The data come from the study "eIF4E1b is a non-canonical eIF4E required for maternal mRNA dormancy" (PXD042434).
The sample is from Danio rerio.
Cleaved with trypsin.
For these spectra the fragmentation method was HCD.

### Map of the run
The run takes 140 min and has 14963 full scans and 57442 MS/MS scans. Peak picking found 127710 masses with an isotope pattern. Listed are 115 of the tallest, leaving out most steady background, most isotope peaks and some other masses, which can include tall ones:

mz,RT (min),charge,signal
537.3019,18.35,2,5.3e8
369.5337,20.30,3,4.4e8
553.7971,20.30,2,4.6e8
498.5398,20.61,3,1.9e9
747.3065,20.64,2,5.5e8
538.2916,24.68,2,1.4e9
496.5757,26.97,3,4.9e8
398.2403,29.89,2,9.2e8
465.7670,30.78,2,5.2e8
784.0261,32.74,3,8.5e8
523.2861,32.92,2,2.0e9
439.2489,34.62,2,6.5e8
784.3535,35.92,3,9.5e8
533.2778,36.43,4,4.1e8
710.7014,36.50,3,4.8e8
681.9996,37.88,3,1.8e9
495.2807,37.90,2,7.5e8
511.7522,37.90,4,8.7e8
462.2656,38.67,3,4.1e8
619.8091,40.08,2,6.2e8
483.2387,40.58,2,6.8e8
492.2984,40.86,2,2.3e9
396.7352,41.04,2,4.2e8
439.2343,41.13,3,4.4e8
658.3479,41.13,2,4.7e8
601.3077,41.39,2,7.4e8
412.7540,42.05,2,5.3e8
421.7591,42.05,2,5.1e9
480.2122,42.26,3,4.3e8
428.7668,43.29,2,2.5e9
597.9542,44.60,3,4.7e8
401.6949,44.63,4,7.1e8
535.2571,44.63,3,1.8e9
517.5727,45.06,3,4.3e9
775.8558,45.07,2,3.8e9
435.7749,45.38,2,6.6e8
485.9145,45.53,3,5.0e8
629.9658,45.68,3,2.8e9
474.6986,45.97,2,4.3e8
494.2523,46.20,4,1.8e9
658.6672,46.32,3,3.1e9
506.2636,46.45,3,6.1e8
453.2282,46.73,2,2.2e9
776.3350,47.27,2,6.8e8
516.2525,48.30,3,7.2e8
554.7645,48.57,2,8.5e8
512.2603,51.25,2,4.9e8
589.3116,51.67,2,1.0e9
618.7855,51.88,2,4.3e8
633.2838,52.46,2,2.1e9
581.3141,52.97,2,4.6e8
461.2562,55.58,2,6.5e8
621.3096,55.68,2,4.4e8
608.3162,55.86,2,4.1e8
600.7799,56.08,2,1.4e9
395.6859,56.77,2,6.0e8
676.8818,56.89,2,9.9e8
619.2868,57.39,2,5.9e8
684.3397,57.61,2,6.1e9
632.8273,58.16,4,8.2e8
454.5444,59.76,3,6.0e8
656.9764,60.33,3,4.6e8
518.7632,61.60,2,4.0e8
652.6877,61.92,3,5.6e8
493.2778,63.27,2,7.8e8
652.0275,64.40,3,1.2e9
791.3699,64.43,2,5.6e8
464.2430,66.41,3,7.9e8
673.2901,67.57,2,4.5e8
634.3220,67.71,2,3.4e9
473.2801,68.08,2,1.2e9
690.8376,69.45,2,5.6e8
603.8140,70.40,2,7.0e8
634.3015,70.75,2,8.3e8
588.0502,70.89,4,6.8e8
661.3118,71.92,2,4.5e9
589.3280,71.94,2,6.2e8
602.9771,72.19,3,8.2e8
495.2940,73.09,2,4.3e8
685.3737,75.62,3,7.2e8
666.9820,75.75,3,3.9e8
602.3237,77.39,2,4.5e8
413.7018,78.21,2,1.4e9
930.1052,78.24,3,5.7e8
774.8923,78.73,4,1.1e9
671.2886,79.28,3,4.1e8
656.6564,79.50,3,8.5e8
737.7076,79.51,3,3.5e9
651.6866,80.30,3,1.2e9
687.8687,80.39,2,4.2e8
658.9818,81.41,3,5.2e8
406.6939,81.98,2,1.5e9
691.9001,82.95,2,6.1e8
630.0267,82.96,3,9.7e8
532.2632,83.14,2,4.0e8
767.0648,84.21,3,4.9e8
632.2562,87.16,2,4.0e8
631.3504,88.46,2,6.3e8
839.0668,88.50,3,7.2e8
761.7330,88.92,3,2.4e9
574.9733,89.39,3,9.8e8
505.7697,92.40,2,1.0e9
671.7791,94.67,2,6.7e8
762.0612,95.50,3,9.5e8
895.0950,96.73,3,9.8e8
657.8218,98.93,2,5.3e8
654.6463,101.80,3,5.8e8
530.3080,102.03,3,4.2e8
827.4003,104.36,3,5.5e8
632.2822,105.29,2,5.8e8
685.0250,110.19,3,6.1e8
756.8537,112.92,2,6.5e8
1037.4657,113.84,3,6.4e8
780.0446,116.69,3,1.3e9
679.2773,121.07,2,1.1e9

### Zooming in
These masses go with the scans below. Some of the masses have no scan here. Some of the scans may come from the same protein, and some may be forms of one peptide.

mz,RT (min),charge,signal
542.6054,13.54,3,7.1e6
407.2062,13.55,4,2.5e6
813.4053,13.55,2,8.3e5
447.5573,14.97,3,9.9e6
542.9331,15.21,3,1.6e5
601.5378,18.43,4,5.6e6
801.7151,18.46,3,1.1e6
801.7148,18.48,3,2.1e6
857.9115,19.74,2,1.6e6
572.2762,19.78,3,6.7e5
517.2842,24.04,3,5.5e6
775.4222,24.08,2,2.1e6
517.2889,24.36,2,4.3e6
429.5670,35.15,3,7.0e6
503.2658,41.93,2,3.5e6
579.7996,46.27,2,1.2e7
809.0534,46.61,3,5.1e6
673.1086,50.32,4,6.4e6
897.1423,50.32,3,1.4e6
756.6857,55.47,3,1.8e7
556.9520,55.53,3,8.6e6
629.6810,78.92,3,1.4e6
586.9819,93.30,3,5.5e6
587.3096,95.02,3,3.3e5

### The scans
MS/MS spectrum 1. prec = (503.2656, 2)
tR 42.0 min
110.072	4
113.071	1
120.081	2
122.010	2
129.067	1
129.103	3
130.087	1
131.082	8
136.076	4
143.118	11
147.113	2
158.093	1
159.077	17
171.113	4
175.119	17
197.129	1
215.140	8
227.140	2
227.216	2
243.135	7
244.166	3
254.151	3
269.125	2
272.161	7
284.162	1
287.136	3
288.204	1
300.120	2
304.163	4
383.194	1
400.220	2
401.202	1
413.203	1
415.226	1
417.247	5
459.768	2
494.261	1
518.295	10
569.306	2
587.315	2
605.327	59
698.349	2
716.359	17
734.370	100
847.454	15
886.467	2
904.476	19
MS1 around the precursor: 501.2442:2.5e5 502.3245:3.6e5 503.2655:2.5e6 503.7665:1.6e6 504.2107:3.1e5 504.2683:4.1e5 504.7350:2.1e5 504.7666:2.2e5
Match: TGIESTLER
Estimated confidence: 0.99
Fragment matches: 734.370 y6; 605.327 y5; 904.476 y8; 159.077 b2; 716.359 y6-H2O; 175.119 y1; 847.454 y7; 143.118 internal-GI-CO; 518.295 y4; 131.082 a2; 215.140 internal-TL; 243.135 internal-IE; 272.161 b3; 417.247 y3; 171.113 internal-GI; 304.163 y2; 287.136 y2-NH3; 244.166 a3; 254.151 b3-H2O; 400.220 y3-NH3; 587.315 y5-H2O; 886.467 y8-H2O; 401.202 b4; 158.093 y1-NH3; 494.261 p-H2O^2+; 197.129 internal-TL-H2O; 383.194 b4-H2O; 415.226 y7-H2O^2+

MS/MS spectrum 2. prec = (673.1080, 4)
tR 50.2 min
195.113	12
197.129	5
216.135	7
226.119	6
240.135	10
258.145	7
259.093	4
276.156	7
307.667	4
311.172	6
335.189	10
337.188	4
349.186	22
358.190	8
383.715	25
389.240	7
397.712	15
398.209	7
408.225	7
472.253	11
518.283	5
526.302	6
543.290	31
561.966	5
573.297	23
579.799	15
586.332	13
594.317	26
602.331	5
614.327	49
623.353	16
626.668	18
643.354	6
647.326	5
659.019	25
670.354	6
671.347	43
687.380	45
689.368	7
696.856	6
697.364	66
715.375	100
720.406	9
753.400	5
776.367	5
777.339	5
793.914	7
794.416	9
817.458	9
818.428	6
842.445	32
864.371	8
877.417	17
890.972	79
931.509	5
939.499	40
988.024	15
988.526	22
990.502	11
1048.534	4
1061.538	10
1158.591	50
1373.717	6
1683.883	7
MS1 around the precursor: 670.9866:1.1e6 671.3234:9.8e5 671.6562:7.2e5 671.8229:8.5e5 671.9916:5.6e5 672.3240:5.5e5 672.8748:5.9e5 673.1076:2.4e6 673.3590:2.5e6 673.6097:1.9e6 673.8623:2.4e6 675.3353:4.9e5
Match: RESVAATPPPPAAASKPALTEEELEK
Estimated confidence: 0.99
Fragment matches: 715.375 b7; 890.972 y17^2+; 697.364 b7-H2O; 1158.591 y10; 614.327 b6; 687.380 a7; 939.499 y18^2+; 842.445 y16^2+; 543.290 b5; 594.317 y17^3+; 659.019 y19^3+; 349.186 b7-H2O^2+; 988.526 b10-H2O; 626.668 y18^3+; 877.417 y7; 579.799 y10^2+; 397.712 b8-H2O^2+; 988.024 y19^2+; 586.332 a6; 195.113 internal-PP; 472.253 b4; 990.502 y8; 240.135 internal-PAA; 1061.538 y9; 794.416 b8-H2O; 358.190 b7^2+; 793.914 y15^2+; 276.156 y2; 1683.883 y16; 258.145 y2-H2O; 389.240 y3; 216.135 internal-SK; 408.225 internal-PPAAA; 526.302 internal-PAAASK; 1373.717 y12; 311.172 internal-PAAA; 518.283 y4; 561.966 y16^3+; 647.326 y5; 776.367 y6; 259.093 internal-EE; 307.667 b6^2+; 337.188 internal-PPAA

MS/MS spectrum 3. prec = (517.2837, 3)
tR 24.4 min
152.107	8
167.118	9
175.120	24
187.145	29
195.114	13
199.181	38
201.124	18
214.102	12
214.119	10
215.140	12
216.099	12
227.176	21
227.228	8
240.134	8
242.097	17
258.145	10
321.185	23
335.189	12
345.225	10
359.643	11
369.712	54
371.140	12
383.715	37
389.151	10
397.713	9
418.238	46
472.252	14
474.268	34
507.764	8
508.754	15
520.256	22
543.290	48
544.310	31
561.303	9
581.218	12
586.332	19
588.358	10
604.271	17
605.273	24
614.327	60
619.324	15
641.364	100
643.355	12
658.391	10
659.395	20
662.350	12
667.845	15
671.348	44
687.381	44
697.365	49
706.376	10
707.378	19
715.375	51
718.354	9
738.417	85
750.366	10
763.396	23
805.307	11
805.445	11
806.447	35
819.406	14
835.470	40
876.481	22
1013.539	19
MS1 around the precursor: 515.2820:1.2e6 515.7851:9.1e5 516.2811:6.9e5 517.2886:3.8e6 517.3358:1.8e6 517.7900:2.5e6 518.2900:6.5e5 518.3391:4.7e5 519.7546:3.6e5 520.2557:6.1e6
Against scan 2, this peptide measures about 1139.57 Da lighter. Recurring here: scan 2's b4, b5, b6 and b7. Shifted by that mass, divided by the ion's charge: scan 2's y16 to 544.310 (y6 here), y17^2+ to 321.185 (y7^2+ here), y18^2+ to 369.712 (y8^2+ here), y19^2+ to 418.238 (y9^2+ here).
Match: RESVAATPPPPAAASK
Estimated confidence: 0.99
Fragment matches: 641.364 y7; 738.417 y8; 614.327 b6; 369.712 y8^2+; 715.375 b7; 697.365 y15^2+; 543.290 b5; 418.238 y9^2+; 687.381 a7; 835.470 y9; 544.310 y6; 321.185 y7^2+; 586.332 a6; 472.252 b4; 195.114 internal-PP; 214.119 internal-AAA; 258.145 internal-SVA; 397.713 b8-H2O^2+; 167.118 internal-PP-CO; 240.134 internal-PAA

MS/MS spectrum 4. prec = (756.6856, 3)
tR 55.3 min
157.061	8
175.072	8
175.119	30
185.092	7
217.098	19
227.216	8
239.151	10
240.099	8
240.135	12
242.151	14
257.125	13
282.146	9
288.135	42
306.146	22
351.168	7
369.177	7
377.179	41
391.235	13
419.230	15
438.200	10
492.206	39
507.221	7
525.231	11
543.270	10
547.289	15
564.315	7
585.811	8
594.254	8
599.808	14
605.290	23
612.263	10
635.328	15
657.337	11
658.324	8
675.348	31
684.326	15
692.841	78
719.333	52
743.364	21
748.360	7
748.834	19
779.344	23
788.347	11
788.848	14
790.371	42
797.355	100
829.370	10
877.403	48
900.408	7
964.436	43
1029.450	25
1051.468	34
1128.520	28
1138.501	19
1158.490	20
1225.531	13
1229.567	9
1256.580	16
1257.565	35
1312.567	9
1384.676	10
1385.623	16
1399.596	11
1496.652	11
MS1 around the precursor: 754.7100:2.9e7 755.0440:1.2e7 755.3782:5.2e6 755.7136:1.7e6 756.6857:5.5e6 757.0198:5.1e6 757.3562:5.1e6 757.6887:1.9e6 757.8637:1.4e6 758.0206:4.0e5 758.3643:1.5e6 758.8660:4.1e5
Match: FSALQQPPSSSSSSSANIDSDR
Estimated confidence: 0.99
Fragment matches: 797.355 y16^2+; 719.333 y6; 877.403 y8; 964.436 y9; 288.135 b3-H2O; 790.371 y7; 377.179 y3; 492.206 y4; 1051.468 y10; 675.348 b6; 175.119 y1; 605.290 y5; 306.146 b3; 1138.501 y11; 217.098 b2-H2O; 748.834 y15^2+; 547.289 b5; 419.230 b4; 788.848 y16-NH3^2+; 242.151 internal-LQ; 257.125 internal-QQ; 391.235 a4; 1225.531 y12; 788.347 y16-H2O^2+; 657.337 b6-H2O; 1399.596 y14; 1496.652 y15; 1312.567 y13; 282.146 internal-PPS; 658.324 b6-NH3; 157.061 internal-SS-H2O; 175.072 internal-SS; 369.177 internal-PPSS; 185.092 internal-PS; 351.168 y6-H2O^2+

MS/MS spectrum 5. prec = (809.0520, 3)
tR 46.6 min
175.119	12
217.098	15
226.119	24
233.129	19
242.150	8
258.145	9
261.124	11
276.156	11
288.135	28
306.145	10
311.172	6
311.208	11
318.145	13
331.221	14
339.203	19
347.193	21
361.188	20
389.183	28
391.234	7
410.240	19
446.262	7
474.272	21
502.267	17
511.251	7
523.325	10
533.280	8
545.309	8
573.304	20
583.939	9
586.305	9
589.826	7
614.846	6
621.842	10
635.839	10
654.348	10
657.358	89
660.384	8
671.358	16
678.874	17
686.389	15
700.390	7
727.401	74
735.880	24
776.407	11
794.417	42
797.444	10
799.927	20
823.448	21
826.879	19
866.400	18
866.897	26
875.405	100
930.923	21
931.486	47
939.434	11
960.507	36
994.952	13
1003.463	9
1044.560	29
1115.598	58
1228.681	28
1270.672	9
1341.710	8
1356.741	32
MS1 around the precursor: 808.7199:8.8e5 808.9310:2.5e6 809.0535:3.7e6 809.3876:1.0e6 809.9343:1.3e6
Match: FSALQQPPSSSSSSSANIDSDRR at M+1
Estimated confidence: 0.90
Fragment matches: 875.405 y17^2+; 288.135 b3-H2O; 866.897 y17-NH3^2+; 930.923 y18-NH3^2+; 826.879 y16^2+; 866.400 y17-H2O^2+; 217.098 b2-H2O; 331.221 y2; 994.952 y19-NH3^2+; 175.119 y1; 939.434 y18^2+; 306.145 b3; 1003.463 y19^2+; 533.280 y4

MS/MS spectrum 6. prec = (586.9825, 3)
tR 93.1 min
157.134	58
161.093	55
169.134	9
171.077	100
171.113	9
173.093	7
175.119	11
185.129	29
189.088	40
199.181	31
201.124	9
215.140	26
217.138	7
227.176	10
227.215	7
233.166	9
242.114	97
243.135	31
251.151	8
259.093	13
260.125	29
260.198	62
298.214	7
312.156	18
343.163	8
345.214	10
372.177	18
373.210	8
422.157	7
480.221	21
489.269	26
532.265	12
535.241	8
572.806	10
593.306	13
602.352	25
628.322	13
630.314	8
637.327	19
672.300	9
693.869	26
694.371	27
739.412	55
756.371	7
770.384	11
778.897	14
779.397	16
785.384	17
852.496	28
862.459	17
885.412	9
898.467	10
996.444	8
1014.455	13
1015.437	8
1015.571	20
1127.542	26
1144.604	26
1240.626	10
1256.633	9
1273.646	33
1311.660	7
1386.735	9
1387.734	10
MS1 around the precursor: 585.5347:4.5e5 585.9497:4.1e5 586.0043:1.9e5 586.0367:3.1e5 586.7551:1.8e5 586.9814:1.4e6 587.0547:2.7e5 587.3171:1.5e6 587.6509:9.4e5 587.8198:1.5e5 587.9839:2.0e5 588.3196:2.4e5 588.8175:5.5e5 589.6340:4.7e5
Match: STAIIEEYLHINDLK
Estimated confidence: 0.99
Fragment matches: 171.077 b2-H2O; 242.114 b3-H2O; 260.198 y2; 157.134 internal-AI-CO; 161.093 a2; 739.412 y6; 189.088 b2; 1273.646 y10; 243.135 internal-IE; 199.181 internal-II-CO; 185.129 internal-AI; 260.125 b3; 852.496 y7; 694.371 y11^2+ iso1; 215.140 internal-IE-CO; 489.269 y4; 1144.604 y9; 693.869 y11^2+; 602.352 y5; 480.221 internal-HIND; 637.327 y10^2+; 372.177 internal-IEE; 628.322 y10-H2O^2+; 259.093 internal-EE; 227.176 internal-II; 1387.734 y11 iso1; 572.806 y9^2+; 345.214 a4; 1386.735 y11; 251.151 internal-LH; 535.241 internal-IEEY; 343.163 internal-IND; 373.210 b4; 298.214 internal-AII; 173.093 internal-TA; 422.157 internal-EEY

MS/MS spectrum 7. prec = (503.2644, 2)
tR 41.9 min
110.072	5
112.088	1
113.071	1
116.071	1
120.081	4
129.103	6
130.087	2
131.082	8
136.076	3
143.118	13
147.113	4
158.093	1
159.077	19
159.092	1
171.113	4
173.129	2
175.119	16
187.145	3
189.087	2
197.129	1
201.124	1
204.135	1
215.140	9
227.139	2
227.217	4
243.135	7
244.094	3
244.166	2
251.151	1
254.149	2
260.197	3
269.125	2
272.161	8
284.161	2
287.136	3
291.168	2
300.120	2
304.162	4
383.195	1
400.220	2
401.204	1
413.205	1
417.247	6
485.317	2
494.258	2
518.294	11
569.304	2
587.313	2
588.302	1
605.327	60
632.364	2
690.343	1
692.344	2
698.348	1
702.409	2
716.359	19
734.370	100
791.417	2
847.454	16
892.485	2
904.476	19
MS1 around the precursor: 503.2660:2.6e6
Same precursor as scan 1 and at about the same time. Shared peaks include scan 1's y1, y2, y3, y4, y5, y6, y7 and y8.
Match: TGIESTLER
Estimated confidence: 0.99
Fragment matches: 734.370 y6; 605.327 y5; 159.077 b2; 904.476 y8; 716.359 y6-H2O; 175.119 y1; 847.454 y7; 143.118 internal-GI-CO; 518.294 y4; 215.140 internal-TL; 131.082 a2; 272.161 b3; 243.135 internal-IE; 417.247 y3; 171.113 internal-GI; 304.162 y2; 287.136 y2-NH3; 187.145 internal-TL-CO; 189.087 internal-ST; 254.149 b3-H2O; 400.220 y3-NH3; 587.313 y5-H2O; 494.258 p-H2O^2+; 244.166 a3; 197.129 internal-TL-H2O; 158.093 y1-NH3; 401.204 b4; 112.088 imm(R-NH3); 588.302 y5-NH3; 383.195 b4-H2O

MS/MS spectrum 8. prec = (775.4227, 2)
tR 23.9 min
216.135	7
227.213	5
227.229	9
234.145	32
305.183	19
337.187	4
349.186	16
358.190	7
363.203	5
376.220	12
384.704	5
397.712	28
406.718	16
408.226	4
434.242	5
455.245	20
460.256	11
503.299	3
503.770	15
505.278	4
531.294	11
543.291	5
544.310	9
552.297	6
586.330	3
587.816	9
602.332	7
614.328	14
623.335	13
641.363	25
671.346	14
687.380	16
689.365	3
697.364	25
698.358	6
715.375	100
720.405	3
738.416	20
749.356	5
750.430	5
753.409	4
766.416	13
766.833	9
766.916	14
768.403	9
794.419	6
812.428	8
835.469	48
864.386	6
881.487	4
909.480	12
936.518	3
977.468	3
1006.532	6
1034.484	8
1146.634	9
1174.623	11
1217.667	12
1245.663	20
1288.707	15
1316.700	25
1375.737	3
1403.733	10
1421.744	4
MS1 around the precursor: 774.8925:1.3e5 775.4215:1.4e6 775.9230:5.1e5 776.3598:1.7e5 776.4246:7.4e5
The same neutral mass as scan 3, at another charge. The peaks in common include scan 3's b5, b6, b7, y6, y7, y8 and y9.
Match: RESVAATPPPPAAASK
Estimated confidence: 0.99
Fragment matches: 715.375 b7; 835.469 y9; 234.145 y2; 397.712 b8-H2O^2+; 641.363 y7; 1316.700 b14; 455.245 b9^2+; 1245.663 b13; 738.416 y8; 305.183 y3; 406.718 b8^2+; 687.380 a7; 503.770 b10^2+; 1288.707 a14; 766.916 p-NH3^2+; 614.328 b6; 766.416 p-H2O^2+; 623.335 b13^2+; 909.480 b9; 376.220 y4; 1217.667 a13; 460.256 internal-PPPPA; 1174.623 b12; 531.294 internal-PPPPAA; 1403.733 b15; 544.310 y6; 1146.634 a12; 587.816 b12^2+; 812.428 b8; 216.135 y2-H2O; 552.297 b11^2+; 1006.532 b10; 794.419 b8-H2O; 434.242 internal-PPPAA; 363.203 internal-PPPA; 543.291 b5; 505.278 internal-PPPAAA; 337.187 internal-PPAA; 881.487 a9; 408.226 internal-PPAAA; 1375.737 y15-H2O; 936.518 y10; 720.405 y8-H2O; 586.330 a6

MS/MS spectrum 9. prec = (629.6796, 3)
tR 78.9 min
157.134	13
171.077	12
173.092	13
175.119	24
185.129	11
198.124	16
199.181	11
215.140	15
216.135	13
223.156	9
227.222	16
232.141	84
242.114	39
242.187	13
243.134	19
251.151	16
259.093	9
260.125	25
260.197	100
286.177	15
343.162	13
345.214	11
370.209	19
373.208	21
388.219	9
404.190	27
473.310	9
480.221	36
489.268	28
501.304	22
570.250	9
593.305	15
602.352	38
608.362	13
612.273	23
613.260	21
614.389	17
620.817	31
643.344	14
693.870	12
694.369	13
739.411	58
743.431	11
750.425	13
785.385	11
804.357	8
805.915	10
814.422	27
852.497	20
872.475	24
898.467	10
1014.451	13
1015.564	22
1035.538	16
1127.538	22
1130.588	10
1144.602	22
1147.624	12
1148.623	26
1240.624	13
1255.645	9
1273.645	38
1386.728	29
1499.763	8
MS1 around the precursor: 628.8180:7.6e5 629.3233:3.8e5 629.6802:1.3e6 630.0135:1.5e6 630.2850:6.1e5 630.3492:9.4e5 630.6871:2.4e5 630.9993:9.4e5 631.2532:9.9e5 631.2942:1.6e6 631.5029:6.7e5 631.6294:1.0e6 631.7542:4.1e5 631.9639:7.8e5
Relative to scan 6, this peptide measures about 128.09 Da heavier. Shared peaks include that scan's y4, y5, y6, y7, y9, y10, y11 and y11^2+. Moved by the same mass: that scan's b3 to 388.219 (b4 here), b4 to 501.304 (b5 here).
Match: KSTAIIEEYLHINDLK
Estimated confidence: 0.99
Fragment matches: 260.197 y2; 739.411 y6; 242.114 internal-STA-H2O; 602.352 y5; 1273.645 y10; 480.221 internal-HIND; 1386.728 y11; 489.268 y4; 814.422 b14^2+; 1148.623 b10; 260.125 internal-STA; 872.475 b8; 1144.602 y9; 501.304 b5; 1015.564 y8; 373.208 internal-STAI; 852.497 y7; 370.209 y6^2+; 243.134 internal-IE; 614.389 b6; 251.151 internal-LH; 198.124 b2-H2O; 1035.538 b9; 286.177 internal-TAI; 215.140 internal-IE-CO; 643.344 b11^2+; 694.369 y11^2+ iso1; 216.135 b2; 343.162 internal-IND; 242.187 y2-H2O; 173.092 internal-TA; 157.134 internal-AI-CO; 693.870 y11^2+; 185.129 internal-AI; 743.431 b7; 805.915 b14-NH3^2+; 259.093 internal-EE; 223.156 internal-LH-CO; 388.219 b4; 473.310 a5; 1255.645 y10-H2O

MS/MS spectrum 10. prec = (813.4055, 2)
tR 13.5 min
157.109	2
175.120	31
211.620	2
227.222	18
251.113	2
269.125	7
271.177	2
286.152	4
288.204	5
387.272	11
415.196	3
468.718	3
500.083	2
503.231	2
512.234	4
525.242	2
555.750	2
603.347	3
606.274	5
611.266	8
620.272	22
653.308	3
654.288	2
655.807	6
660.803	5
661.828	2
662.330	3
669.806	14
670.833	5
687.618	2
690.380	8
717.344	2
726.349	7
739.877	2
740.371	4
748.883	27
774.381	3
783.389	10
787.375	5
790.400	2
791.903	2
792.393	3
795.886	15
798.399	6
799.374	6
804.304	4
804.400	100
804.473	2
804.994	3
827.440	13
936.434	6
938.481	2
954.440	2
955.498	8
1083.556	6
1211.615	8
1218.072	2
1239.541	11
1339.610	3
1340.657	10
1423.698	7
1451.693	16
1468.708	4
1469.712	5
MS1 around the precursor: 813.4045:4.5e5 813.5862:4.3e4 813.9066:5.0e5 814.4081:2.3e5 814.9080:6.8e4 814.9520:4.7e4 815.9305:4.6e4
Match: EREQQQHSSEVLR
Estimated confidence: 0.99
Fragment matches: 804.400 p-H2O^2+; 175.120 y1; 748.883 y12^2+; 620.272 b10^2+; 1451.693 b12; 669.806 b11^2+; 827.440 y7; 387.272 y3; 1239.541 b10; 1340.657 y11; 955.498 y8; 611.266 b10-H2O^2+; 1211.615 y10; 690.380 y6; 1423.698 a12; 726.349 b12^2+; 269.125 b2-NH3; 1083.556 y9; 936.434 b7; 799.374 b6; 670.833 y11^2+; 660.803 b11-H2O^2+; 288.204 y2; 740.371 y12-NH3^2+; 286.152 b2; 512.234 b8^2+; 603.347 y5; 415.196 b3; 653.308 b5-H2O; 468.718 b7^2+; 662.330 y11-H2O^2+ iso1; 157.109 y1-H2O; 739.877 y12-H2O^2+; 503.231 b8-H2O^2+; 555.750 b9^2+; 271.177 y2-NH3; 654.288 b5-NH3; 661.828 y11-H2O^2+; 525.242 b4-H2O; 717.344 b12-H2O^2+

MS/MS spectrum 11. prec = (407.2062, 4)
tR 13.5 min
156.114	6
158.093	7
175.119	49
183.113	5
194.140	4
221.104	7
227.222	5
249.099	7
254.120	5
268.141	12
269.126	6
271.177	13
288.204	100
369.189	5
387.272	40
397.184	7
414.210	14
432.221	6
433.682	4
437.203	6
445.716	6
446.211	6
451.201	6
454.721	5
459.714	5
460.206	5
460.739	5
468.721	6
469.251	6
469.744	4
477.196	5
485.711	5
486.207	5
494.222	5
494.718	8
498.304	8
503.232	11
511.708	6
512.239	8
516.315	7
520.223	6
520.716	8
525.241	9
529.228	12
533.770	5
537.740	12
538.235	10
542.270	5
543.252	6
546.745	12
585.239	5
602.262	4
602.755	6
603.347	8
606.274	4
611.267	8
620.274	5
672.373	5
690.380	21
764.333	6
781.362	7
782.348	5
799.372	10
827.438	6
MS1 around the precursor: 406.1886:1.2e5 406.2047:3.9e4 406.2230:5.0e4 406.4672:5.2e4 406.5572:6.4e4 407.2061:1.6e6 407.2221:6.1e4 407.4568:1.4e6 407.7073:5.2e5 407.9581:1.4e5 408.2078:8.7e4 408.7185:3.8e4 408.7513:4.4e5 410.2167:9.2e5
The same neutral mass as scan 10, in a different charge state and at about the same time. Shared peaks include that scan's b8^2+, b10^2+, y1, y2, y3, y5, y6 and y7.
Match: EREQQQHSSEVLR
Estimated confidence: 0.99
Fragment matches: 288.204 y2; 175.119 y1; 387.272 y3; 690.380 y6; 414.210 internal-REQ; 271.177 y2-NH3; 268.141 b2-H2O; 546.745 b9-H2O^2+; 503.232 b8-H2O^2+; 799.372 b6; 525.241 b4-H2O; 603.347 y5; 498.304 y4-H2O; 512.239 b8^2+; 611.267 b10-H2O^2+; 158.093 y1-NH3; 516.315 y4; 397.184 b3-H2O; 781.362 b6-H2O; 543.252 b4; 468.721 b7^2+; 827.438 y7; 269.126 b2-NH3; 469.251 y8-H2O^2+; 542.270 internal-REQQ; 459.714 b7-H2O^2+; 460.206 b7-NH3^2+; 533.770 y9-NH3^2+; 782.348 b6-NH3; 620.274 b10^2+; 672.373 y6-H2O; 194.140 y3^2+; 469.744 y8-NH3^2+

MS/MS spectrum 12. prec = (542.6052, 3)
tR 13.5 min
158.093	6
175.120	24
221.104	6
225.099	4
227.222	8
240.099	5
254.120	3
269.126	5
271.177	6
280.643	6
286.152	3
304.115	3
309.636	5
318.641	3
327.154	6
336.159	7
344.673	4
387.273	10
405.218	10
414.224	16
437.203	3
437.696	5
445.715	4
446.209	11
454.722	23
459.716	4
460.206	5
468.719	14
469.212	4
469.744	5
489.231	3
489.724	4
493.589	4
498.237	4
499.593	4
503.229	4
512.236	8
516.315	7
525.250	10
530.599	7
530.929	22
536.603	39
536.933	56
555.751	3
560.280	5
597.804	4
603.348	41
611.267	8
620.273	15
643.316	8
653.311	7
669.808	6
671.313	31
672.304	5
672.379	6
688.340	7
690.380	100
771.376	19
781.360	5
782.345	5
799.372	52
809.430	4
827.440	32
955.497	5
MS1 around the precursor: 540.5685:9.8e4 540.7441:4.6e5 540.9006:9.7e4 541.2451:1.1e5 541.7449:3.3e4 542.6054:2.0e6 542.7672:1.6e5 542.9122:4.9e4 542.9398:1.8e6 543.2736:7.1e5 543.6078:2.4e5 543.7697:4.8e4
Same neutral mass as scan 11, at another charge and at about the same time. Shared peaks include that scan's b8^2+, b10^2+, y1, y3, y4, y5, y6 and y7.
Match: EREQQQHSSEVLR
Estimated confidence: 0.99
Fragment matches: 690.380 y6; 536.933 p-NH3^3+; 799.372 b6; 603.348 y5; 536.603 p-H2O^3+; 827.440 y7; 671.313 b5; 175.120 y1; 771.376 a6; 414.224 y7^2+; 620.273 b10^2+; 468.719 b7^2+; 387.273 y3; 405.218 y7-H2O^2+; 611.267 b10-H2O^2+; 512.236 b8^2+; 643.316 a5; 516.315 y4; 336.159 b5^2+; 271.177 y2-NH3; 158.093 y1-NH3; 327.154 b5-H2O^2+; 669.808 b11^2+; 781.360 b6-H2O; 269.126 b2-NH3; 782.345 b6-NH3; 460.206 b7-NH3^2+; 469.744 y8-NH3^2+; 955.497 y8; 499.593 y12^3+; 809.430 y7-H2O; 503.229 b8-H2O^2+; 459.716 b7-H2O^2+; 225.099 internal-HS; 597.804 y10-NH3^2+; 286.152 b2; 555.751 b9^2+; 304.115 internal-SSE

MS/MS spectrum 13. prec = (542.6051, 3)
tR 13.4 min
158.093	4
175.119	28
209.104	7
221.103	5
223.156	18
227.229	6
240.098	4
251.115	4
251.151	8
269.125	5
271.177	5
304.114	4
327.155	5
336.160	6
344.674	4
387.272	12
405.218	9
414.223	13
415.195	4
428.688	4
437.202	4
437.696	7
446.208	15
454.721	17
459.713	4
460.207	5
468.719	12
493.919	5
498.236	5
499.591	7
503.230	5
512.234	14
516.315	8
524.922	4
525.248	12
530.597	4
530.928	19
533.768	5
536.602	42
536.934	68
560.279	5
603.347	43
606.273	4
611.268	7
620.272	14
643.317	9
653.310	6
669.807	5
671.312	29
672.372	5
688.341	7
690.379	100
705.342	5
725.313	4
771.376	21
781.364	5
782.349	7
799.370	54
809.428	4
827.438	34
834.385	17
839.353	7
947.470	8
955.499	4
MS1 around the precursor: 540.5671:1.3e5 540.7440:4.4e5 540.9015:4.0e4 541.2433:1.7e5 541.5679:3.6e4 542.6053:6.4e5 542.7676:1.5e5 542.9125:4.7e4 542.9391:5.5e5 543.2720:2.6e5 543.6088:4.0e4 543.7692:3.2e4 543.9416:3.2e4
Same precursor as scan 12 and at about the same time. Recurring here: scan 12's y3, y4, y5, y6, y7, y7^2+, y8 and y12^3+.
Match: EREQQQHSSEVLR
Estimated confidence: 0.99
Fragment matches: 690.379 y6; 536.934 p-NH3^3+; 799.370 b6; 603.347 y5; 536.602 p-H2O^3+; 827.438 y7; 671.312 b5; 175.119 y1; 771.376 a6; 512.234 b8^2+; 620.272 b10^2+; 414.223 y7^2+; 387.272 y3; 525.248 b4-H2O; 468.719 b7^2+; 643.317 a5; 405.218 y7-H2O^2+; 516.315 y4; 611.268 b10-H2O^2+; 499.591 y12^3+; 782.349 b6-NH3; 336.160 b5^2+; 327.155 b5-H2O^2+; 781.364 b6-H2O; 271.177 y2-NH3; 503.230 b8-H2O^2+; 672.372 y6-H2O; 669.807 b11^2+; 269.125 b2-NH3; 460.207 b7-NH3^2+; 533.768 y9-NH3^2+; 809.428 y7-H2O; 158.093 y1-NH3; 415.195 b3; 459.713 b7-H2O^2+; 304.114 internal-SSE; 955.499 y8

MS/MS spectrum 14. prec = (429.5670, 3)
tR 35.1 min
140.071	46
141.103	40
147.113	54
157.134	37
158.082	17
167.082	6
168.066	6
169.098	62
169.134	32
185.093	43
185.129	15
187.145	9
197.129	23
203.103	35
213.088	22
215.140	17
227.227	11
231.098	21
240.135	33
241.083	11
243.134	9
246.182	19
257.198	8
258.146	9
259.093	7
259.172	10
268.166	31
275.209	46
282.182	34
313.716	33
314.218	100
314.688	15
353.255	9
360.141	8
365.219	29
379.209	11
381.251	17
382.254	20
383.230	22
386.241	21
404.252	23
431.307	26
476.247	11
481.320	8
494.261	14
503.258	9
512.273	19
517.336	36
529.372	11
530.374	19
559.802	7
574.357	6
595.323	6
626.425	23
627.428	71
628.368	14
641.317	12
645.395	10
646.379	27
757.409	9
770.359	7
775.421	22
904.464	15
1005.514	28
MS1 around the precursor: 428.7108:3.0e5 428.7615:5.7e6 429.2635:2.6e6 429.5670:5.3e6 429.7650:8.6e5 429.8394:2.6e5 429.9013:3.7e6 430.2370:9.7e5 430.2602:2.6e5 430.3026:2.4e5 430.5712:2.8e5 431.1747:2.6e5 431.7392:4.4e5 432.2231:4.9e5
Match: PALTEEELEKK
Estimated confidence: 0.99
Fragment matches: 169.098 b2; 147.113 y1; 275.209 y2; 141.103 a2; 157.134 internal-AL-CO; 517.336 y4; 203.103 internal-TE-CO; 282.182 b3; 240.135 internal-EK-H2O; 365.219 b4-H2O; 1005.514 y8; 646.379 y5; 404.252 y3; 197.129 internal-LT-H2O; 383.230 b4; 213.088 internal-TE-H2O; 775.421 y6; 231.098 internal-TE; 386.241 y3-H2O; 512.273 b5; 215.140 internal-LT; 904.464 y7; 185.129 internal-AL; 314.688 y5-H2O^2+; 494.261 b5-H2O; 628.368 y5-H2O; 641.317 b6; 379.209 y6-H2O^2+; 241.083 internal-EE-H2O; 259.172 y4^2+; 757.409 y6-H2O; 187.145 internal-LT-CO; 243.134 internal-EL; 503.258 y8^2+; 258.146 internal-EK; 257.198 y2-H2O; 360.141 internal-TEE; 770.359 b7; 259.093 internal-EE; 559.802 y9^2+; 595.323 y10^2+

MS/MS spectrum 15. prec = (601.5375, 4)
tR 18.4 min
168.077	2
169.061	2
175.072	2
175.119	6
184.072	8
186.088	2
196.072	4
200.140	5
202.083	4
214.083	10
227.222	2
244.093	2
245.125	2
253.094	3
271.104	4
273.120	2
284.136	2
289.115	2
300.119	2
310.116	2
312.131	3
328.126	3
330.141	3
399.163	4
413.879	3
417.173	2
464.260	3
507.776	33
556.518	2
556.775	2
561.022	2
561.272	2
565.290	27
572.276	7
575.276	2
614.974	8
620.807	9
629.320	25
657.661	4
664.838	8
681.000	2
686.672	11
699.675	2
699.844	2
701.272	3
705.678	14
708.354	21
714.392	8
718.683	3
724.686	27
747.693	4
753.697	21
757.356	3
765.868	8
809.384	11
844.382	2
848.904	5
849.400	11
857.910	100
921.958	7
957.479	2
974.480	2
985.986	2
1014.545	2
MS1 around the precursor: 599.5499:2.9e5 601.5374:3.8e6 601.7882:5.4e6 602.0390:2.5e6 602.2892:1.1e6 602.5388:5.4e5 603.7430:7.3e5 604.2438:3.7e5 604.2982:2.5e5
Match: GSSGGSGAKPSDSAQDSGRPNTLNR
Estimated confidence: 0.99
Fragment matches: 857.910 y16^2+; 507.776 y9^2+; 724.686 y22^3+; 565.290 y10^2+; 629.320 y11^2+; 708.354 y13^2+; 753.697 y23^3+; 705.678 y21^3+; 809.384 y15^2+; 686.672 y20^3+; 849.400 y16-NH3^2+; 214.083 b3-H2O; 620.807 y11-NH3^2+; 184.072 internal-SGG-H2O; 664.838 y12^2+; 714.392 y6; 614.974 y17^3+; 765.868 y14^2+; 572.276 y16^3+; 921.958 y17^2+; 175.119 y1; 200.140 internal-AK; 848.904 y16-H2O^2+; 271.104 b4-H2O; 657.661 y19^3+; 202.083 internal-SGG; 328.126 b5-H2O; 757.356 y14-NH3^2+; 464.260 y8^2+; 1014.545 y9; 273.120 internal-GSGA; 985.986 y19^2+; 300.119 internal-PSD; 699.844 y13-NH3^2+; 957.479 y18^2+; 289.115 b4; 175.072 internal-SS; 556.775 y10-NH3^2+; 244.093 internal-QD

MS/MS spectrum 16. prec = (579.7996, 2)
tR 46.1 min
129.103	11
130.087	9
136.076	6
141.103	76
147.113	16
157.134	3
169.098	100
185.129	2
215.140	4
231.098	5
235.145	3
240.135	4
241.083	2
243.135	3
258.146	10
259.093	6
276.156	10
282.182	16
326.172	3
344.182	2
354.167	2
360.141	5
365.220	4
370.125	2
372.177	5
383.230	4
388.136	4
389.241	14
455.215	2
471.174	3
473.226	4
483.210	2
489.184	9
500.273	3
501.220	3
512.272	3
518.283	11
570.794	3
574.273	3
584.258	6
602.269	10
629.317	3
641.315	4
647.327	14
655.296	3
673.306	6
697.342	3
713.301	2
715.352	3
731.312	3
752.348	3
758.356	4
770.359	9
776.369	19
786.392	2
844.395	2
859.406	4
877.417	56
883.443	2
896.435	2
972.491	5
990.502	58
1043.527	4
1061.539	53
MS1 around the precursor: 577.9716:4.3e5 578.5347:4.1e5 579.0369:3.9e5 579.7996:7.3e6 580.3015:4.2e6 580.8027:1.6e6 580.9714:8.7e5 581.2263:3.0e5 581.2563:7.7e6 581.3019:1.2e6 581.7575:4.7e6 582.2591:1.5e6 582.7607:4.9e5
Against scan 14, this peptide measures about 128.09 Da lighter. The peaks in common include that scan's b2, b3, b4, b5, b6, b7 and y1. Shifted by that mass: scan 14's y3 to 276.156 (y2 here), y4 to 389.241 (y3 here), y5 to 518.283 (y4 here), y6 to 647.327 (y5 here), y7 to 776.369 (y6 here).
Match: PALTEEELEK
Estimated confidence: 0.99
Fragment matches: 169.098 b2; 141.103 a2; 990.502 y8; 877.417 y7; 1061.539 y9; 776.369 y6; 147.113 y1; 282.182 b3; 389.241 y3; 647.327 y5; 129.103 y1-H2O; 518.283 y4; 276.156 y2; 258.146 y2-H2O; 770.359 b7; 489.184 internal-TEEE; 130.087 y1-NH3; 259.093 internal-EE; 972.491 y8-H2O; 360.141 internal-TEE; 231.098 internal-TE; 372.177 internal-EEL; 215.140 internal-LT; 388.136 internal-EEE; 1043.527 y9-H2O; 365.220 b4-H2O; 859.406 y7-H2O; 758.356 y6-H2O; 473.226 internal-LTEE; 383.230 b4; 641.315 b6; 570.794 p-H2O^2+; 501.220 internal-EEEL; 243.135 internal-EL; 512.272 b5; 500.273 y4-H2O; 326.172 internal-LTE-H2O; 157.134 internal-AL-CO; 752.348 b7-H2O; 629.317 y5-H2O; 354.167 internal-EEL-H2O; 370.125 internal-EEE-H2O; 883.443 b8; 241.083 internal-EE-H2O; 185.129 internal-AL; 344.182 internal-LTE

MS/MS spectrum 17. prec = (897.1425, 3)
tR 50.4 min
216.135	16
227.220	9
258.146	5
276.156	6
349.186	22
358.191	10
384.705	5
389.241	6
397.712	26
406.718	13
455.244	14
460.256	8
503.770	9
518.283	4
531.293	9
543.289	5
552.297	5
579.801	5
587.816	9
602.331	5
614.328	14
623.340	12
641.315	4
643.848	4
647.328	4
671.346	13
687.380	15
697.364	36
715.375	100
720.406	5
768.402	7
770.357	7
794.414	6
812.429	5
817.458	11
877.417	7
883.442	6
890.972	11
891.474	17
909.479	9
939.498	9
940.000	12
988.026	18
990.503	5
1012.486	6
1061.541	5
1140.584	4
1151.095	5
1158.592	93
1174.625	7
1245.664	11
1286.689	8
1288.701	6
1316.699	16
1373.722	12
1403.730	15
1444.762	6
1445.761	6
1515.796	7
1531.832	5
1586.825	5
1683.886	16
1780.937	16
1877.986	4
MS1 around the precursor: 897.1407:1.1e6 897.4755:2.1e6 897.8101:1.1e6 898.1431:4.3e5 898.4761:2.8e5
Same neutral mass as scan 2, in a different charge state and at about the same time. Shared peaks include scan 2's y9, y10, y10^2+, y12, y16, y17^2+, y18^2+ and y19^2+.
Match: RESVAATPPPPAAASKPALTEEELEK
Estimated confidence: 0.99
Fragment matches: 715.375 b7; 1158.592 y10; 697.364 b7-H2O; 397.712 b8-H2O^2+; 349.186 b7-H2O^2+; 988.026 y19^2+; 891.474 p-NH3^3+; 1683.886 y16; 216.135 internal-SK; 1316.699 b14; 1780.937 y17; 687.380 a7; 1403.730 b15; 614.328 b6; 455.244 b9^2+; 406.718 b8^2+; 1373.722 y12; 623.340 b13^2+; 940.000 y18^2+ iso1; 890.972 y17^2+; 1245.664 b13; 358.191 b7^2+; 939.498 y18^2+; 531.293 internal-PPPPAA; 909.479 b9; 587.816 b12^2+; 503.770 b10^2+; 460.256 internal-PPPPA; 1286.689 y11; 877.417 y7; 1515.796 y14; 1174.625 b12; 1288.701 a14; 276.156 y2; 1445.761 y13 iso1; 794.414 b8-H2O; 1444.762 y13; 389.241 y3; 552.297 b11^2+; 579.801 y10^2+; 1586.825 y15; 812.429 b8; 258.146 y2-H2O; 543.289 b5; 990.503 y8; 1531.832 b16; 1061.541 y9; 1151.095 b23^2+; 1140.584 y10-H2O; 643.848 y11^2+; 1877.986 y18; 518.283 y4; 647.328 y5; 641.315 internal-PALTEE

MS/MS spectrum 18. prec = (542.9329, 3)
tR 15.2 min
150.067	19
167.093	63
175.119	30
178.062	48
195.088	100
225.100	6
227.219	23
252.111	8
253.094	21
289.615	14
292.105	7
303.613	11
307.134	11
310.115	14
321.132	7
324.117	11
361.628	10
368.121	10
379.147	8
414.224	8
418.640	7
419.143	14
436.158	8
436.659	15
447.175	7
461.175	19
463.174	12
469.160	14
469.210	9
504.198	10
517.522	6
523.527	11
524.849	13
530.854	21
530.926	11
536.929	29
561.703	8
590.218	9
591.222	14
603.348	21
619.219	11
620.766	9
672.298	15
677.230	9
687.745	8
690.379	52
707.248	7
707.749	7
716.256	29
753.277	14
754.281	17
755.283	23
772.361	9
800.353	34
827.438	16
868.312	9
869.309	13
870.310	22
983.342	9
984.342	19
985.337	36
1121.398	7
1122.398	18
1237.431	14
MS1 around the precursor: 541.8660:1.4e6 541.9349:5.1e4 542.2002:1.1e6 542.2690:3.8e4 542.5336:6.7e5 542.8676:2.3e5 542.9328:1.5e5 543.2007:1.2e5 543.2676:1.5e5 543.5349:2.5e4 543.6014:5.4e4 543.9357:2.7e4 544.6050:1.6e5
Against scan 10, this peptide measures about 0.98 Da heavier. The peaks in common include scan 10's y1, y5, y6 and y7. Moved by the same mass, divided by the ion's charge: scan 10's b6 to 800.353, b7^2+ to 469.210, b10^2+ to 620.766.
Match: EREQQ[Deamidated]QHSSEVLR
Estimated confidence: 0.60
Runners-up: EREQ[Deamidated]QQHSSEVLR (prob. 0.30)
The peaks do not settle the modification site.
Fragment matches for the leading candidate: 690.379 y6; 800.353 b6; 175.119 y1; 536.929 p-H2O^3+; 603.348 y5; 827.438 y7; 672.298 b5; 620.766 b10^2+; 469.210 b7^2+; 772.361 a6; 414.224 y7^2+

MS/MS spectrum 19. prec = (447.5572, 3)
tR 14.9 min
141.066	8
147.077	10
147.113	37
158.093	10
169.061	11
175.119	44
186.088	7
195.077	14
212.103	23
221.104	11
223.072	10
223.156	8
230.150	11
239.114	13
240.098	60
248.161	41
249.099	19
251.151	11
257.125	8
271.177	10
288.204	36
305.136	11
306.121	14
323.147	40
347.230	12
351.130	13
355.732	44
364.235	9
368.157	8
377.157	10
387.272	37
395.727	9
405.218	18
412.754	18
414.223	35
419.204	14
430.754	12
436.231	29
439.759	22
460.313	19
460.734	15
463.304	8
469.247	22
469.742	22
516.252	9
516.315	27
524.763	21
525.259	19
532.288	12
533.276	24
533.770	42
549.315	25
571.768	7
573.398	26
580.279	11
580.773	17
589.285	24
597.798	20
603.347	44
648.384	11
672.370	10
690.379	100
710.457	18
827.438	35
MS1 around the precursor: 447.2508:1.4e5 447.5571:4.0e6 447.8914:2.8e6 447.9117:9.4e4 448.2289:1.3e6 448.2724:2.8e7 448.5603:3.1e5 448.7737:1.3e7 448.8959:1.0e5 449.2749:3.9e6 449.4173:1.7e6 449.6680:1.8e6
Compared with scan 13, this peptide measures about 285.14 Da lighter. Recurring here: scan 13's y1, y3, y4, y5, y6, y7 and y7^2+.
Match: EQQQHSSEVLR
Estimated confidence: 0.99
Fragment matches: 690.379 y6; 240.098 b2-H2O; 175.119 y1; 603.347 y5; 533.770 y9-NH3^2+; 387.272 y3; 288.204 y2; 827.438 y7; 414.223 y7^2+; 516.315 y4; 533.276 y9-H2O^2+; 469.742 y8-NH3^2+; 469.247 y8-H2O^2+; 597.798 y10-NH3^2+; 405.218 y7-H2O^2+; 672.370 y6-H2O; 271.177 y2-NH3; 158.093 y1-NH3; 368.157 b3-H2O; 257.125 internal-QQ
Probable co-eluting peptide: ANHIIVTK, charge 2, m/z 448.27; its peaks: 147.113 y1; 186.088 b2; 248.161 y2; 323.147 b3; 347.230 y3; 436.231 b4; 460.313 y4; 549.315 b5; 573.398 y5; 648.384 b6; 710.457 y6

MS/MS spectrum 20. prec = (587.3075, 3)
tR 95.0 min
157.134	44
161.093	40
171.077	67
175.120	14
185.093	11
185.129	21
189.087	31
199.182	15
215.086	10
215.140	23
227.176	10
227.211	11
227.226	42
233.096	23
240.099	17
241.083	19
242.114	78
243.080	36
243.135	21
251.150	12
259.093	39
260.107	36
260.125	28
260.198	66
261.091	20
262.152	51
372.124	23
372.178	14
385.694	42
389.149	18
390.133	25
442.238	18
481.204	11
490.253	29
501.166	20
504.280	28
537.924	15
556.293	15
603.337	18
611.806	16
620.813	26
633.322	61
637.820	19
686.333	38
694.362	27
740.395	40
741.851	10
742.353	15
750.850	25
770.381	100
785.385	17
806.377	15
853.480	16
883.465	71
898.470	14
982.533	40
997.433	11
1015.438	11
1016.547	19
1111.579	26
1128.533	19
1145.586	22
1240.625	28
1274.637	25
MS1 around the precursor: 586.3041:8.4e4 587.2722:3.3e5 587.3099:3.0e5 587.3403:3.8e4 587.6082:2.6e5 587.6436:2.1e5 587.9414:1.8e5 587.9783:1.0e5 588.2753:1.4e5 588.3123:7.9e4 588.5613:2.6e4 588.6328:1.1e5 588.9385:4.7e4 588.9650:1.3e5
Relative to scan 6, the neutral mass is about 0.98 Da heavier. Shared peaks include that scan's b2, b3 and y2. Shifted by that mass: scan 6's y4 to 490.253, y5 to 603.337, y6 to 740.395, y7 to 853.480, y9 to 1145.586.
Match: STAIIEEYLHIN[Deamidated]DLK
Estimated confidence: 0.95
Fragment matches: 242.114 b3-H2O; 171.077 b2-H2O; 260.198 y2; 740.395 y6; 161.093 a2; 189.087 b2; 490.253 y4; 260.125 b3; 694.362 y11^2+; 1274.637 y10; 1145.586 y9; 1016.547 y8; 637.820 y10^2+; 603.337 y5; 853.480 y7; 742.353 b13-NH3^2+; 372.178 internal-IEE; 481.204 internal-HIN[Deamidated]D

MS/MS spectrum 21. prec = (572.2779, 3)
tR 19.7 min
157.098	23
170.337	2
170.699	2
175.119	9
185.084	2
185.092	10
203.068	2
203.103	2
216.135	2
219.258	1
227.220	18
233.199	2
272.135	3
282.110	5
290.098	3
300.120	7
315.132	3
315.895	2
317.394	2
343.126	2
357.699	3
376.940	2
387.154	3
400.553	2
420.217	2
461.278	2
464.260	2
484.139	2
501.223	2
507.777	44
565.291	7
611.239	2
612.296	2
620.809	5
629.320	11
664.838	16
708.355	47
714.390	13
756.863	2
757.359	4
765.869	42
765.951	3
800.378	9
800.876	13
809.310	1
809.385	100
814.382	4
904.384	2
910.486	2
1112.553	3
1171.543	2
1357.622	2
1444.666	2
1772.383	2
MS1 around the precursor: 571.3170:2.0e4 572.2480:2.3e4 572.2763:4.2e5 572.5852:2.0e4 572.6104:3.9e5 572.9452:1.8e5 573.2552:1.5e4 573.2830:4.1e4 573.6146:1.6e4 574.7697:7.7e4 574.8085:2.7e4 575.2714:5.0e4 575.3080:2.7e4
Against scan 15, the neutral mass is about 688.31 Da lighter. The peaks in common include that scan's y8^2+, y9^2+, y10^2+, y11^2+, y12^2+, y13^2+, y14^2+ and y15^2+.
Match: PSDSAQDSGRPNTLNR
Estimated confidence: 0.99
Fragment matches: 809.385 y15^2+; 708.355 y13^2+; 507.777 y9^2+; 765.869 y14^2+; 157.098 a2; 664.838 y12^2+; 800.876 y15-NH3^2+; 714.390 y6; 629.320 y11^2+; 185.092 b2; 175.119 y1; 800.378 y15-H2O^2+; 565.291 y10^2+; 300.120 b3; 282.110 b3-H2O; 620.809 y11-NH3^2+; 757.359 y14-NH3^2+; 387.154 b4; 1112.553 y10-NH3; 315.132 internal-AQD; 272.135 y2-NH3; 290.098 internal-SDS; 357.699 y6^2+; 756.863 y14-H2O^2+; 203.068 internal-SD; 464.260 y8^2+; 910.486 y8-NH3; 501.223 b10^2+

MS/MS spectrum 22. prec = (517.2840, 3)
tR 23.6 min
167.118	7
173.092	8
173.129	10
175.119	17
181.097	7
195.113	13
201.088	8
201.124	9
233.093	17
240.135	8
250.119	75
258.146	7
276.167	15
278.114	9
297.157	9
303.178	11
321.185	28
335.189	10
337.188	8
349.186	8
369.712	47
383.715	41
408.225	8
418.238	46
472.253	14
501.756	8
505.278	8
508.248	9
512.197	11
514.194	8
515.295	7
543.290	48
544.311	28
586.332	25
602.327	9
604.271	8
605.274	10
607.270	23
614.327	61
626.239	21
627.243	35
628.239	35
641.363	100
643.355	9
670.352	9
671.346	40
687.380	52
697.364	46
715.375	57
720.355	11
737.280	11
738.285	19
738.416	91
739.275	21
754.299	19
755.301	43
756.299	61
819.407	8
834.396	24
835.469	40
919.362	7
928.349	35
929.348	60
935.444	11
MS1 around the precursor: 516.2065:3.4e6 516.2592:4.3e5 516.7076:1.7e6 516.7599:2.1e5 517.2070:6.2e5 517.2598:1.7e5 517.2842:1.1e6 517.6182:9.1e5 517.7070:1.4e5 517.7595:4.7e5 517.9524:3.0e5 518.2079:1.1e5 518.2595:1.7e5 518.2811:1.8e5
The same neutral mass as scan 8, at another charge and at about the same time. Shared peaks include scan 8's b5, b6, b7, y6, y7, y8 and y9.
Match: RESVAATPPPPAAASK
Estimated confidence: 0.99
Fragment matches: 641.363 y7; 738.416 y8; 614.327 b6; 715.375 b7; 687.380 a7; 543.290 b5; 369.712 y8^2+; 418.238 y9^2+; 835.469 y9; 544.311 y6; 321.185 y7^2+; 586.332 a6; 472.253 b4; 505.278 internal-PPPAAA; 349.186 b7-H2O^2+; 408.225 internal-PPAAA; 240.135 internal-PAA; 337.188 internal-PPAA; 515.295 a5; 258.146 internal-SVA

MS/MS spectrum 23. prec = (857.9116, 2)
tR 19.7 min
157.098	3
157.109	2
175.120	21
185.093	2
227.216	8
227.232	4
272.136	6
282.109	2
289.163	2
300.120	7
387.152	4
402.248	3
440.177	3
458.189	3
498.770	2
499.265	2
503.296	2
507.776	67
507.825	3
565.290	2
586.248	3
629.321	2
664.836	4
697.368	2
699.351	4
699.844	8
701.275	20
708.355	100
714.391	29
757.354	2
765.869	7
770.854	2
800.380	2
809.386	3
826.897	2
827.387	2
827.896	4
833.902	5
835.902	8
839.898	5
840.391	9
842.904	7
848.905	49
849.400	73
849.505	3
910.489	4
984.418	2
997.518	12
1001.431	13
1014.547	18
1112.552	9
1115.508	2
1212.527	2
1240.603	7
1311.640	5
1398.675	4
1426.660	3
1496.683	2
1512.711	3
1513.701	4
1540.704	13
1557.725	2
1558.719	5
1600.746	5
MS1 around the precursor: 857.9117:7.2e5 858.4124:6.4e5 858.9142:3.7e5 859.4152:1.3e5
Same neutral mass as scan 21, at another charge and at about the same time. Recurring here: scan 21's y6, y9^2+, y10^2+, y11^2+, y12^2+, y13^2+, y14^2+ and y15^2+.
Match: PSDSAQDSGRPNTLNR
Estimated confidence: 0.99
Fragment matches: 708.355 y13^2+; 849.400 p-NH3^2+; 507.776 y9^2+; 848.905 p-H2O^2+; 714.391 y6; 175.120 y1; 701.275 b7; 1014.547 y9; 1540.704 b15; 1001.431 b10; 997.518 y9-NH3; 1112.552 y10-NH3; 699.844 y13-NH3^2+; 1240.603 y11-NH3; 300.120 b3; 765.869 y14^2+; 272.136 y2-NH3; 1600.746 y15-NH3; 1311.640 y12-NH3; 387.152 b4; 699.351 y13-H2O^2+; 1398.675 y13-NH3; 910.489 y8-NH3; 664.836 y12^2+; 1513.701 y14-NH3; 1512.711 y14-H2O; 157.098 a2; 586.248 b6; 402.248 y3; 809.386 y15^2+; 440.177 b5-H2O; 458.189 b5; 1426.660 b14; 1212.527 b12; 503.296 y4; 757.354 y14-NH3^2+; 629.321 y11^2+; 282.109 b3-H2O; 289.163 y2; 185.093 b2; 800.380 y15-H2O^2+; 565.290 y10^2+; 697.368 y6-NH3; 498.770 y9-H2O^2+; 770.854 b15^2+; 157.109 y1-H2O; 499.265 y9-NH3^2+

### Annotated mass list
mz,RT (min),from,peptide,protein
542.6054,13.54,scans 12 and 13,EREQQQHSSEVLR,eif4g1b
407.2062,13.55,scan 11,EREQQQHSSEVLR,eif4g1b
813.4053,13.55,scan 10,EREQQQHSSEVLR,eif4g1b
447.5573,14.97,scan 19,EQQQHSSEVLR,eif4g1b
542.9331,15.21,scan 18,EREQQ[Deamidated]QHSSEVLR (site uncertain),eif4g1b
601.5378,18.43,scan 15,GSSGGSGAKPSDSAQDSGRPNTLNR,eif4g1b
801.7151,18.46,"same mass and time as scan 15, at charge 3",GSSGGSGAKPSDSAQDSGRPNTLNR,eif4g1b
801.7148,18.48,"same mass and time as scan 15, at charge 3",GSSGGSGAKPSDSAQDSGRPNTLNR,eif4g1b
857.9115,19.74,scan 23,PSDSAQDSGRPNTLNR,eif4g1b
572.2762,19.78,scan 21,PSDSAQDSGRPNTLNR,eif4g1b
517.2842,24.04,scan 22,RESVAATPPPPAAASK,eif4g1b
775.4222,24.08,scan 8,RESVAATPPPPAAASK,eif4g1b
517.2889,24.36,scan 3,RESVAATPPPPAAASK,eif4g1b
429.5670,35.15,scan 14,PALTEEELEKK,eif4g1b
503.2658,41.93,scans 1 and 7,TGIESTLER,eif4g1b
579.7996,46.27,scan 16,PALTEEELEK,eif4g1b
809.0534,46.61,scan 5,FSALQQPPSSSSSSSANIDSDRR at M+1,eif4g1b
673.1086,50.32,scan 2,RESVAATPPPPAAASKPALTEEELEK,eif4g1b
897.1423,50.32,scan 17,RESVAATPPPPAAASKPALTEEELEK,eif4g1b
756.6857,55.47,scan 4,FSALQQPPSSSSSSSANIDSDR,eif4g1b
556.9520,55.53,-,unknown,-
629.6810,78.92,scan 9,KSTAIIEEYLHINDLK,eif4g1b
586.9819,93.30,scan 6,STAIIEEYLHINDLK,eif4g1b
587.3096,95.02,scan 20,STAIIEEYLHIN[Deamidated]DLK,eif4g1b

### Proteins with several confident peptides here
- Scans 1, 2, 3, 4, 5, 6, 7, 8, 9, 10, 11, 12, 13, 14, 15, 16, 17, 18, 19, 20, 21, 22 and 23: 13 peptides of Eukaryotic translation initiation factor 4 gamma 1-like isoform X1 (eif4g1b, A0AC58HE06). These scans cover residues 1169-1216, 1275-1287, 1311-1352 and 1373-1381 of its 1693 residues.